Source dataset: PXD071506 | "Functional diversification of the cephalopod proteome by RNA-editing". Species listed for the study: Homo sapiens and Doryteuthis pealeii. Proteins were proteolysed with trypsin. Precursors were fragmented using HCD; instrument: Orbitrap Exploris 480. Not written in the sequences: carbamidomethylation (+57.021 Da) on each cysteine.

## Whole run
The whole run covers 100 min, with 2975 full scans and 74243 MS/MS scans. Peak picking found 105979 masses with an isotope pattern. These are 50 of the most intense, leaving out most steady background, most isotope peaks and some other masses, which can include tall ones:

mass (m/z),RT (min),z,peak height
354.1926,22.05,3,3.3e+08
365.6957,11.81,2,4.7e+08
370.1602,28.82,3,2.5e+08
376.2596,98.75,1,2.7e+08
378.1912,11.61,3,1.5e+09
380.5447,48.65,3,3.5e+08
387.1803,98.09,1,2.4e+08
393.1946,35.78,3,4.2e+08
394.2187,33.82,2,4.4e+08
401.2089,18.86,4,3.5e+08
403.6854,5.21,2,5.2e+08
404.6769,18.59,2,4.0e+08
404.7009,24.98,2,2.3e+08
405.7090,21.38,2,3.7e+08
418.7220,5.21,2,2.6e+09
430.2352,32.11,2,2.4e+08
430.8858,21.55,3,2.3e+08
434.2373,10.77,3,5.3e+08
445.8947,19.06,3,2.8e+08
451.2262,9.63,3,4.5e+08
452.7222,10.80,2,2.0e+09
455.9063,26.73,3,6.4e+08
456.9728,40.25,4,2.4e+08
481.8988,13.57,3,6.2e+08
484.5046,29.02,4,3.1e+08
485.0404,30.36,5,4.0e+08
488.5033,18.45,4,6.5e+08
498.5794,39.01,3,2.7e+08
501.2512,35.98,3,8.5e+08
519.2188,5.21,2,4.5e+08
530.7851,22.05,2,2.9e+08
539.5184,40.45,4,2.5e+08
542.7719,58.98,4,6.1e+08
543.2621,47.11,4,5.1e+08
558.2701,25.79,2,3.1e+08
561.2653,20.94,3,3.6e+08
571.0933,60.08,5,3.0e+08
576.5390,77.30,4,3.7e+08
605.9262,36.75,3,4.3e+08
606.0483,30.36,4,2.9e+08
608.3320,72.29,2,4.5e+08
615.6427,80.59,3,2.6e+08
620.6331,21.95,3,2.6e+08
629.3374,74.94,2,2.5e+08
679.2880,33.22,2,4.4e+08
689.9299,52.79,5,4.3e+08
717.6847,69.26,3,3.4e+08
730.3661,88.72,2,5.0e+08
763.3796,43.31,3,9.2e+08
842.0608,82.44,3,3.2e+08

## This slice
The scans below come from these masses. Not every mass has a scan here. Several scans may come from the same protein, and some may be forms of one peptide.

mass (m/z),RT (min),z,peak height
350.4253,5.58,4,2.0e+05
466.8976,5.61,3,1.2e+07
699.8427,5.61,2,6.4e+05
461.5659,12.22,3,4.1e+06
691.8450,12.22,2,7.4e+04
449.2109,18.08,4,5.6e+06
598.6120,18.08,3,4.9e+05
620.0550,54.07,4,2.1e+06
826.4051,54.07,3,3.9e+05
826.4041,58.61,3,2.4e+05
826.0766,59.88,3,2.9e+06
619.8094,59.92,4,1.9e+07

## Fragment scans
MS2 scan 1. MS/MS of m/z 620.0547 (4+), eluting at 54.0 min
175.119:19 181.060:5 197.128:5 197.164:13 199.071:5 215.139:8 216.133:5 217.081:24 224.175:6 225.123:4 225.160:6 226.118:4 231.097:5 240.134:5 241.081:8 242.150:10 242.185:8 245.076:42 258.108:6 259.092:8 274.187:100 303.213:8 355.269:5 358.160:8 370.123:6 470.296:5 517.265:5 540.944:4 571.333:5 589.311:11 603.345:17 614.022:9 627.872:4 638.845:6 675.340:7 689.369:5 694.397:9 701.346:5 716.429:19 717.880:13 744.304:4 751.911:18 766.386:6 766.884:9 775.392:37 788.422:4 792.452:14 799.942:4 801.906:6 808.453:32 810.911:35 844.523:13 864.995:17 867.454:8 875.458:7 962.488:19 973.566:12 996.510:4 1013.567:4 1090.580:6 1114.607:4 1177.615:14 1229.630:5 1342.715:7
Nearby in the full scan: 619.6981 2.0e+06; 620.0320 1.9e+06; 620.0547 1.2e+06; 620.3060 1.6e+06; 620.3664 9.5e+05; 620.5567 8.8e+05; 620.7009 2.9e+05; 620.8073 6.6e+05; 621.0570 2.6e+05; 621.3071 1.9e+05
Best hit: DELQEEIAN(deam)GTVSKSSLNEEKR (99%)
Peak labels: y1 (175.119) | internal-SK (216.133) | a2 (217.081) | internal-EE-28 (231.097) | internal-EE-18 (241.081) | internal-LQ (242.150) | b2 (245.076) | internal-QE (258.108) | internal-EE (259.092) | y2 (303.213) | b3 (358.160) | y14^3 (517.265) | y15^3 (540.944) | y10^2 (589.311) | y11^2 (638.845) | y5 (675.340) | y12^2 (689.369) | y13^2 (717.880) | b6 (744.304) | y14-18^2 (766.386) | y14-17^2 (766.884) | y14^2 (775.392) | y6 (788.422) | y15-18^2 (801.906) | y15^2 (810.911) | y16^2 (867.454) | y7 (875.458) | y8 (962.488) | y9 (1090.580) | y10 (1177.615)

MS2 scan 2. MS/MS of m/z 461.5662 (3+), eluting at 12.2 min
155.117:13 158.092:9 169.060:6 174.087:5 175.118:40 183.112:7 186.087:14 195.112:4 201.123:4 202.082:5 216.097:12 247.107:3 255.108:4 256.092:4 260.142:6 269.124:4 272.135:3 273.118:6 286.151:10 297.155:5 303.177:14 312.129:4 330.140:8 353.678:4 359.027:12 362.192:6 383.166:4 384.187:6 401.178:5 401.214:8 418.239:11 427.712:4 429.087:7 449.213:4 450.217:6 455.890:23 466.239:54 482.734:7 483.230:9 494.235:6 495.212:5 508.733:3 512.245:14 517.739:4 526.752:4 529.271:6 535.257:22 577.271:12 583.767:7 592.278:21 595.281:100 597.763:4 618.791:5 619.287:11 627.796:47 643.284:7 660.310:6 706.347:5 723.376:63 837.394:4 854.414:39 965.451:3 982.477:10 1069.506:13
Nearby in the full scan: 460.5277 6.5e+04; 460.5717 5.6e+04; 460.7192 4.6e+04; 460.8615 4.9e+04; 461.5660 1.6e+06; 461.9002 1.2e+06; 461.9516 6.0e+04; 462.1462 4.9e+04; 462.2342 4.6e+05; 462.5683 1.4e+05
Best hit: KANSQMKEYQR (99%)
Peak labels: y1-17 (158.092) | internal-NS-28 (174.087) | y1 (175.118) | b2-17 (183.112) | internal-AN (186.087) | internal-NS (202.082) | internal-SQ (216.097) | internal-ANS-18 (255.108) | internal-MK (260.142) | internal-ANS (273.118) | y2-17 (286.151) | b3-17 (297.155) | y2 (303.177) | internal-NSQ-18 (312.129) | internal-NSQ (330.140) | y5-17^2 (353.678) | y5^2 (362.192) | b4-17 (384.187) | internal-ANSQ (401.178) | b4 (401.214) | y6^2 (427.712) | y3-17 (449.213) | p-17^3 (455.890) | y3 (466.239) | y7-18^2 (482.734) | y7-17^2 (483.230) | b5-17 (512.245) | b5 (529.271) | y8^2 (535.257) | y4-18 (577.271) | y9-17^2 (583.767) | y9^2 (592.278) | y4 (595.281) | y10-18^2 (618.791) | y10-17^2 (619.287) | y10^2 (627.796) | b6-17 (643.284) | b6 (660.310) | y5-17 (706.347) | y5 (723.376) | y6-17 (837.394) | y6 (854.414) | y7-17 (965.451) | y7 (982.477) | y8 (1069.506)

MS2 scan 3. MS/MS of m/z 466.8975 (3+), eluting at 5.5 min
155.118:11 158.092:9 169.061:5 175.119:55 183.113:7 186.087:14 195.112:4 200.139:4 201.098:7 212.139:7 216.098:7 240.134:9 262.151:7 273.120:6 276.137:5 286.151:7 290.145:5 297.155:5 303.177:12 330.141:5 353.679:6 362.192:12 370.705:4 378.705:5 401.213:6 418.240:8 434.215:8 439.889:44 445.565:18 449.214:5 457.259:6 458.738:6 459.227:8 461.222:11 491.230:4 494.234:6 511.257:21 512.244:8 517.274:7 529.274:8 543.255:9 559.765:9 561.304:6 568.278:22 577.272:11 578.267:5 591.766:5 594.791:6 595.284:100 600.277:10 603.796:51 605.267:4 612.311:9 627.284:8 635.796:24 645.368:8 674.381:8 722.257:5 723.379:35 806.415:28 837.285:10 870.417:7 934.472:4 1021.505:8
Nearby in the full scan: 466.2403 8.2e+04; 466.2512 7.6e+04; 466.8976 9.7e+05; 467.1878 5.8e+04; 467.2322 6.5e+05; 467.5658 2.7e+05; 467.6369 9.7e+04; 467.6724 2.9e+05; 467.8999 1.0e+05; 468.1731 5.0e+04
Compared with scan 2, this peptide measures about 15.99 Da heavier. Recurring here: scan 2's b4, b5, y1, y2, y4, y5 and y5^2. Shifted by that mass, divided by the ion's charge: scan 2's y6 to 870.417, y8^2 to 543.255, y9^2 to 600.277, y10^2 to 635.796.
Best hit: KANSQM(ox)KEYQR (99%)
Peak labels: y1-17 (158.092) | y1 (175.119) | b2-17 (183.113) | internal-AN (186.087) | b2 (200.139) | internal-SQ (216.098) | internal-ANS (273.120) | internal-M(ox)K (276.137) | y2-17 (286.151) | b3-17 (297.155) | y2 (303.177) | b6-17^2 (330.141) | y5-17^2 (353.679) | y5^2 (362.192) | b4 (401.213) | p-64^3 (445.565) | y3-17 (449.214) | p-17^3 (461.222) | y7-17^2 (491.230) | b5-18 (511.257) | b5-17 (512.244) | b5 (529.274) | y8^2 (543.255) | y9-64^2 (568.278) | y4-18 (577.272) | y9-17^2 (591.766) | y4 (595.284) | y9^2 (600.277) | y10-64^2 (603.796) | b6-64 (612.311) | y10-17^2 (627.284) | y10^2 (635.796) | y5 (723.379) | y6-64 (806.415) | y6 (870.417) | y7-64 (934.472) | y8-64 (1021.505)

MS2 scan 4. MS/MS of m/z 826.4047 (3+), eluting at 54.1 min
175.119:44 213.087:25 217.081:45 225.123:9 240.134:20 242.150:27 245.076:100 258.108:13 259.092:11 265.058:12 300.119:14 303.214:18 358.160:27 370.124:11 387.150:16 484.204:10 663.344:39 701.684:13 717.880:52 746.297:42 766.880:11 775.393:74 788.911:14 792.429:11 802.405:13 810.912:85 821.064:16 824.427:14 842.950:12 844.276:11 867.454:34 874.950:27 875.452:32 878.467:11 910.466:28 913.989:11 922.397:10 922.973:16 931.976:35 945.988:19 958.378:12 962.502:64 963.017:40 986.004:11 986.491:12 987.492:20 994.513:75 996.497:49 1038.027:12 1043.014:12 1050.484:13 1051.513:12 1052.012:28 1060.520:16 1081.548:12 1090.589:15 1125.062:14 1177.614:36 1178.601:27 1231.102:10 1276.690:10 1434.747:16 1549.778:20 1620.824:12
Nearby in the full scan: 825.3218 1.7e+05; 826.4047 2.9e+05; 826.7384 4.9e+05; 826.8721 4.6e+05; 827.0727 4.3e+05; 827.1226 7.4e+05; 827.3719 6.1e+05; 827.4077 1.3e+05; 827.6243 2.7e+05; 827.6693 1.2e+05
Same neutral mass as scan 1, in a different charge state and at about the same time. Recurring here: that scan's y2, y7, y9, y10, y13^2, y14^2, y15^2 and y16^2.
Best hit: DELQEEIAN(deam)GTVSKSSLNEEKR (99%)
Peak labels: y1 (175.119) | a2 (217.081) | internal-LQ (242.150) | b2 (245.076) | internal-QE (258.108) | internal-EE (259.092) | y2 (303.214) | b3 (358.160) | internal-QEE (387.150) | y13^2 (717.880) | y14-17^2 (766.880) | y14^2 (775.393) | y15-17^2 (802.405) | y15^2 (810.912) | y16^2 (867.454) | y7 (875.452) | y17-18^2 (922.973) | y17^2 (931.976) | y18-18^2 (987.492) | y18^2 (996.497) | y19-18^2 (1051.513) | y19-17^2 (1052.012) | y19^2 (1060.520) | y9 (1090.589) | y10 (1177.614) | y11 (1276.690) | y13 (1434.747) | y14 (1549.778) | y15 (1620.824)

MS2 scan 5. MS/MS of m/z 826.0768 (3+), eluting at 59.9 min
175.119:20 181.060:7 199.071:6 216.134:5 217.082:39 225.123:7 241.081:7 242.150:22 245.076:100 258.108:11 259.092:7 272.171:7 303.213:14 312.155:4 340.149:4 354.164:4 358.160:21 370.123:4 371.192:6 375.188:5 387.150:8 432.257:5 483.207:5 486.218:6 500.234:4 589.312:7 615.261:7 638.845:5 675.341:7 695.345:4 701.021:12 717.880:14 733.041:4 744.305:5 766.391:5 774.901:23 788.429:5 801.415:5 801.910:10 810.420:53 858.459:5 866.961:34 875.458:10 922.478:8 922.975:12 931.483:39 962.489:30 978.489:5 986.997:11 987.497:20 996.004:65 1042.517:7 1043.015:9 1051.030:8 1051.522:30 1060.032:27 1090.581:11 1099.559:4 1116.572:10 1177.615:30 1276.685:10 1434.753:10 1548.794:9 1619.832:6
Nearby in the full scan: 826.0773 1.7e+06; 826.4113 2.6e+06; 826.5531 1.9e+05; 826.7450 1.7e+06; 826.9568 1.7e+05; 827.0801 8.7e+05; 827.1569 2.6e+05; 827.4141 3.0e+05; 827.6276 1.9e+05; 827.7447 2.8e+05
Relative to scan 1, this peptide measures about 0.98 Da lighter. Shared peaks include that scan's y6, y7, y8, y9, y10, y10^2, y11^2 and y13^2. Moved by the same mass, divided by the ion's charge: scan 1's y14^2 to 774.901, y15^2 to 810.420, y16^2 to 866.961.
Best hit: DELQEEIANGTVSKSSLNEEKR (99%)
Peak labels: y1 (175.119) | internal-SK (216.134) | a2 (217.082) | internal-EE-18 (241.081) | internal-LQ (242.150) | b2 (245.076) | internal-QE (258.108) | internal-EE (259.092) | y2 (303.213) | b3-18 (340.149) | b3 (358.160) | internal-ELQ (371.192) | internal-QEE (387.150) | y3 (432.257) | b4 (486.218) | internal-ELQE (500.234) | y10^2 (589.312) | b5 (615.261) | y11^2 (638.845) | y5 (675.341) | y13^2 (717.880) | b6 (744.305) | y14-17^2 (766.391) | y14^2 (774.901) | y6 (788.429) | y15-18^2 (801.415) | y15-17^2 (801.910) | y15^2 (810.420) | y16^2 (866.961) | y7 (875.458) | y17-18^2 (922.478) | y17-17^2 (922.975) | y17^2 (931.483) | y8 (962.489) | y18-18^2 (986.997) | y18-17^2 (987.497) | y18^2 (996.004) | y19-18^2 (1051.030) | y19-17^2 (1051.522) | y19^2 (1060.032) | y9 (1090.581) | y20^2 (1116.572) | y10 (1177.615) | y11 (1276.685) | y13 (1434.753) | y14 (1548.794) | y15 (1619.832)

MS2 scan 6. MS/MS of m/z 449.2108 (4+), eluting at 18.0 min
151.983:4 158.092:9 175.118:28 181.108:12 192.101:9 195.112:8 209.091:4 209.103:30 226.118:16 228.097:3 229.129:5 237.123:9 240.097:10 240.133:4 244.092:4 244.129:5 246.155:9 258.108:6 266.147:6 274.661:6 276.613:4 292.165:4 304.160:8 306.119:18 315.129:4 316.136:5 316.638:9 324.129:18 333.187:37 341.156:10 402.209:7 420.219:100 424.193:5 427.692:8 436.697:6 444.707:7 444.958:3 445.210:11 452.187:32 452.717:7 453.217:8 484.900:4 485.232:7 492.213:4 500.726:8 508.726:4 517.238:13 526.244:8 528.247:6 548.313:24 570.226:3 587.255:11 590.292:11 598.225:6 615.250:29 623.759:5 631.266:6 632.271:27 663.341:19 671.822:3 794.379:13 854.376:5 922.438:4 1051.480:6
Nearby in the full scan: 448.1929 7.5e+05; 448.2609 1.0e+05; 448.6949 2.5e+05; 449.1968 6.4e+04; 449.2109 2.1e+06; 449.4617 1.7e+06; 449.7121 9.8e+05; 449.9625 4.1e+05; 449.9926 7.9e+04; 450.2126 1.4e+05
Best hit: HADQYKEQMDKSSAR (99%)
Peak labels: y1-17 (158.092) | y1 (175.118) | a2 (181.108) | b2 (209.103) | y2-17 (229.129) | internal-EQ-18 (240.097) | internal-DQ (244.092) | internal-DK (244.129) | y2 (246.155) | internal-EQ (258.108) | y5-17^2 (266.147) | y5^2 (274.661) | internal-YK (292.165) | b3-18 (306.119) | internal-ADQ (315.129) | b3 (324.129) | y3 (333.187) | y4-18 (402.209) | y4 (420.219) | a4 (424.193) | b7-18^2 (427.692) | b7^2 (436.697) | p-18^4 (444.707) | p-17^4 (444.958) | b4 (452.187) | y8-18^2 (452.717) | y8-18^2+i (453.217) | b8-17^2 (492.213) | b8^2 (500.726) | y9-18^2 (517.238) | y9^2 (526.244) | y5 (548.313) | a5 (587.255) | y10^2 (590.292) | b5-17 (598.225) | b5 (615.250) | b10^2 (623.759) | y6 (663.341) | y11^2 (671.822) | y7 (794.379) | b7-18 (854.376) | y8 (922.438) | y9 (1051.480)

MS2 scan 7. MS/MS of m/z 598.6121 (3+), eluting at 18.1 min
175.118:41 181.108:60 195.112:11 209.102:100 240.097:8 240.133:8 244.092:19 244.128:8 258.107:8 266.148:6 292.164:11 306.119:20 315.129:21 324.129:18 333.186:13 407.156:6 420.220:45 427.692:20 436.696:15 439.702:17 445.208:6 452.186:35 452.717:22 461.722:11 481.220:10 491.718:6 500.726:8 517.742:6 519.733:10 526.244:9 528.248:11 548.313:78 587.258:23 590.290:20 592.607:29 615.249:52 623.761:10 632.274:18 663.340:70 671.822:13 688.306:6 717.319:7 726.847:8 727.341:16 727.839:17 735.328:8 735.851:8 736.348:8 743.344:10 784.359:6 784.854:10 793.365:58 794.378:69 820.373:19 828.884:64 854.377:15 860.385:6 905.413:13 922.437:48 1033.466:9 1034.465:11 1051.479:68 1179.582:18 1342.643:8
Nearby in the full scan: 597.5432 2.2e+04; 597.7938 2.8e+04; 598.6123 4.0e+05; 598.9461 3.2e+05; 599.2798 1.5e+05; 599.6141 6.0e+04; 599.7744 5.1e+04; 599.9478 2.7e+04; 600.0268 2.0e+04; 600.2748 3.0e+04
The same neutral mass as scan 6, in a different charge state and at about the same time. The peaks in common include scan 6's y5, y6, y7, y8, y9, y9^2, y10^2 and y11^2.
Best hit: HADQYKEQMDKSSAR (99%)
Peak labels: y1 (175.118) | a2 (181.108) | b2 (209.102) | internal-EQ-18 (240.097) | internal-DQ (244.092) | internal-DK (244.128) | internal-EQ (258.107) | y5-17^2 (266.148) | internal-YK (292.164) | b3-18 (306.119) | internal-ADQ (315.129) | b3 (324.129) | y3 (333.186) | internal-DQY (407.156) | y4 (420.220) | b7-18^2 (427.692) | b7^2 (436.696) | b4 (452.186) | y8-18^2 (452.717) | y8^2 (461.722) | b8-18^2 (491.718) | b8^2 (500.726) | y9^2 (526.244) | y5 (548.313) | a5 (587.258) | y10^2 (590.290) | p-18^3 (592.607) | b5 (615.249) | b10^2 (623.761) | y6 (663.340) | y11^2 (671.822) | y12-18^2 (726.847) | y12-17^2 (727.341) | y12-17^2+i (727.839) | y12^2 (735.851) | y12^2+i (736.348) | b6 (743.344) | y13-18^2 (784.359) | y13-17^2 (784.854) | y13^2 (793.365) | y7 (794.378) | y14-17^2 (820.373) | y14^2 (828.884) | b7-18 (854.377) | y8-17 (905.413) | y8 (922.437) | y9-18 (1033.466) | y9-18+i (1034.465) | y9 (1051.479) | y10 (1179.582) | y11 (1342.643)

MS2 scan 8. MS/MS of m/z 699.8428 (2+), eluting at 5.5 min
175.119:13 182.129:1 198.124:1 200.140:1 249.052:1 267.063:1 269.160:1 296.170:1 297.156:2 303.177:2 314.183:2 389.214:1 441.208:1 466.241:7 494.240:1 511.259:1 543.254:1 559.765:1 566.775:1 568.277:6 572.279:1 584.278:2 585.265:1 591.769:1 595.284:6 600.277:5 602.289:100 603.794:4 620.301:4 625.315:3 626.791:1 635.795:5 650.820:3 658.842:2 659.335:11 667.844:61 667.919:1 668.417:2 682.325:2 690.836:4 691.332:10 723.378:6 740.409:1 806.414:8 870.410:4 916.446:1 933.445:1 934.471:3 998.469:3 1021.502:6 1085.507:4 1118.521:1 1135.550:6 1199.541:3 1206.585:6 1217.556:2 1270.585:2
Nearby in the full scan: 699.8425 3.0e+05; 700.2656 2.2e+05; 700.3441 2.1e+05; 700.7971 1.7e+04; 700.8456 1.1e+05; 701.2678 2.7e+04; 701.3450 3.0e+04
The same neutral mass as scan 3, in a different charge state and at about the same time. Recurring here: scan 3's y1, y2, y4, y5, y6, y8^2, y9^2 and y10^2.
Best hit: KANSQM(ox)KEYQR (99%)
Peak labels: y1 (175.119) | b2-18 (182.129) | b2 (200.140) | b3-18 (296.170) | b3-17 (297.156) | y2 (303.177) | b3 (314.183) | y3 (466.241) | b5-18 (511.259) | y8^2 (543.254) | y9-64^2 (568.277) | y9-17^2 (591.769) | y4 (595.284) | y9^2 (600.277) | y10-64^2 (603.794) | y10-18^2 (626.791) | y10^2 (635.795) | p-64^2 (667.844) | p-18^2 (690.836) | p-17^2 (691.332) | y5 (723.378) | b7-64 (740.409) | y6-64 (806.414) | y6 (870.410) | b8 (933.445) | y7-64 (934.471) | y7 (998.469) | y8-64 (1021.502) | y8 (1085.507) | y9-64 (1135.550) | y9 (1199.541) | y10-64 (1206.585) | y10 (1270.585)

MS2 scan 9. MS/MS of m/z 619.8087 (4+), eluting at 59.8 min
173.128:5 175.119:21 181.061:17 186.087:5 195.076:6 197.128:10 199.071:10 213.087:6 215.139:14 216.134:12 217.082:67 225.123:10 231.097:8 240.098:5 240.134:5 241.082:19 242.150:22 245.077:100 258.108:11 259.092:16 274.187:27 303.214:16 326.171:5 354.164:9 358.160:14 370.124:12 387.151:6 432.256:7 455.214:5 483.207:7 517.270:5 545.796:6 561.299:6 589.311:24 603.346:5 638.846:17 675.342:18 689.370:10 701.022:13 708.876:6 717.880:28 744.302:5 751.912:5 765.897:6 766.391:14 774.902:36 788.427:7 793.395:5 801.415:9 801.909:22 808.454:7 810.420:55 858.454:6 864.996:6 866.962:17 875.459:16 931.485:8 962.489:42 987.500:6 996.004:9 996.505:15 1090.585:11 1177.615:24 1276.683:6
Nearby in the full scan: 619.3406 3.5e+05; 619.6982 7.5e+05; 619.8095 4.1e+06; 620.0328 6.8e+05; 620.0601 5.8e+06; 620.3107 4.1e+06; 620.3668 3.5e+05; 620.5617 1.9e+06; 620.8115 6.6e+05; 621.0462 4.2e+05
Same neutral mass as scan 5, in a different charge state and at about the same time. Recurring here: scan 5's y11, y11^2, y13^2, y14^2, y15^2, y16^2, y17^2 and y18^2.
Best hit: DELQEEIANGTVSKSSLNEEKR (99%)
Peak labels: y1 (175.119) | internal-AN (186.087) | internal-SK (216.134) | a2 (217.082) | internal-EE-28 (231.097) | internal-QE-18 (240.098) | internal-EE-18 (241.082) | internal-LQ (242.150) | b2 (245.077) | internal-QE (258.108) | internal-EE (259.092) | y2 (303.214) | b3 (358.160) | internal-QEE (387.151) | y3 (432.256) | y9^2 (545.796) | y4 (561.299) | y10^2 (589.311) | y11^2 (638.846) | y5 (675.342) | y12^2 (689.370) | y13-18^2 (708.876) | y13^2 (717.880) | b6 (744.302) | y14-18^2 (765.897) | y14-17^2 (766.391) | y14^2 (774.902) | y6 (788.427) | y15-18^2 (801.415) | y15-17^2 (801.909) | y15^2 (810.420) | y16-17^2 (858.454) | y16^2 (866.962) | y7 (875.459) | y17^2 (931.485) | y8 (962.489) | y18-17^2 (987.500) | y18^2 (996.004) | y18^2+i (996.505) | y9 (1090.585) | y10 (1177.615) | y11 (1276.683)

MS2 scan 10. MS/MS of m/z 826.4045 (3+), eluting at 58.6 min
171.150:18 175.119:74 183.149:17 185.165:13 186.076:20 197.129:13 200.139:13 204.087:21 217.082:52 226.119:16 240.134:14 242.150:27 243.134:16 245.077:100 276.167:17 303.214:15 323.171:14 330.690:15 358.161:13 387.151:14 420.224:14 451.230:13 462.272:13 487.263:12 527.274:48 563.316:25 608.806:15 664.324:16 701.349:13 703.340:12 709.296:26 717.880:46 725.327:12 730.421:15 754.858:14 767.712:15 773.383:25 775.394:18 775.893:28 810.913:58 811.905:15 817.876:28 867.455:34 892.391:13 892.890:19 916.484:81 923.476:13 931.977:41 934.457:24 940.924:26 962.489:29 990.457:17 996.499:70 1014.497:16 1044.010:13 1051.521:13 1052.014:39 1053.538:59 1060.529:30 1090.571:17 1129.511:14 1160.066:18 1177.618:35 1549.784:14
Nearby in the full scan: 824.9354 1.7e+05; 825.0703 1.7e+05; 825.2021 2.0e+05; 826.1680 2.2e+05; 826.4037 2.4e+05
The same precursor as scan 4, but 5 min later. Recurring here: scan 4's y13^2, y14, y14^2, y15^2, y16^2, y17^2, y18^2 and y19^2.
Best hit: DELQEEIAN(deam)GTVSKSSLNEEKR (99%)
Peak labels: y1 (175.119) | a2 (217.082) | internal-LQ (242.150) | internal-EL (243.134) | b2 (245.077) | y2 (303.214) | b3 (358.161) | internal-QEE (387.151) | y13^2 (717.880) | y14^2 (775.394) | y14^2+i (775.893) | y15^2 (810.913) | y16^2 (867.455) | y17^2 (931.977) | y8 (962.489) | y18^2 (996.499) | y19-18^2 (1051.521) | y19-17^2 (1052.014) | y19^2 (1060.529) | y10 (1177.618) | y14 (1549.784)

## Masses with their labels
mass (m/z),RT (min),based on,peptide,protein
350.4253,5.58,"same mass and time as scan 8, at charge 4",KANSQM(ox)KEYQR,Non-muscle myosin II heavy chain (Q8SWQ7)
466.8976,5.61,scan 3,KANSQM(ox)KEYQR,Non-muscle myosin II heavy chain (Q8SWQ7)
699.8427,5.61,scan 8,KANSQM(ox)KEYQR,Non-muscle myosin II heavy chain (Q8SWQ7)
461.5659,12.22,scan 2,KANSQMKEYQR,Non-muscle myosin II heavy chain (Q8SWQ7)
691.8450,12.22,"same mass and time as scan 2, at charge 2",KANSQMKEYQR,Non-muscle myosin II heavy chain (Q8SWQ7)
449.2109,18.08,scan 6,HADQYKEQMDKSSAR,Non-muscle myosin II heavy chain (Q8SWQ7)
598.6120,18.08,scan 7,HADQYKEQMDKSSAR,Non-muscle myosin II heavy chain (Q8SWQ7)
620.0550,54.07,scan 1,DELQEEIAN(deam)GTVSKSSLNEEKR,Non-muscle myosin II heavy chain (Q8SWQ7)
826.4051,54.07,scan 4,DELQEEIAN(deam)GTVSKSSLNEEKR,Non-muscle myosin II heavy chain (Q8SWQ7)
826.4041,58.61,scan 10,DELQEEIAN(deam)GTVSKSSLNEEKR,Non-muscle myosin II heavy chain (Q8SWQ7)
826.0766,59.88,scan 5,DELQEEIANGTVSKSSLNEEKR,Non-muscle myosin II heavy chain (Q8SWQ7)
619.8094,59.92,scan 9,DELQEEIANGTVSKSSLNEEKR,Non-muscle myosin II heavy chain (Q8SWQ7)

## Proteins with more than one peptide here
- Scans 1, 2, 3, 4, 5, 6, 7, 8, 9 and 10: 3 peptides of Non-muscle myosin II heavy chain (Q8SWQ7, Doryteuthis pealeii). These scans cover residues 1650-1660, 1712-1733 and 1865-1879 of its 1964 residues.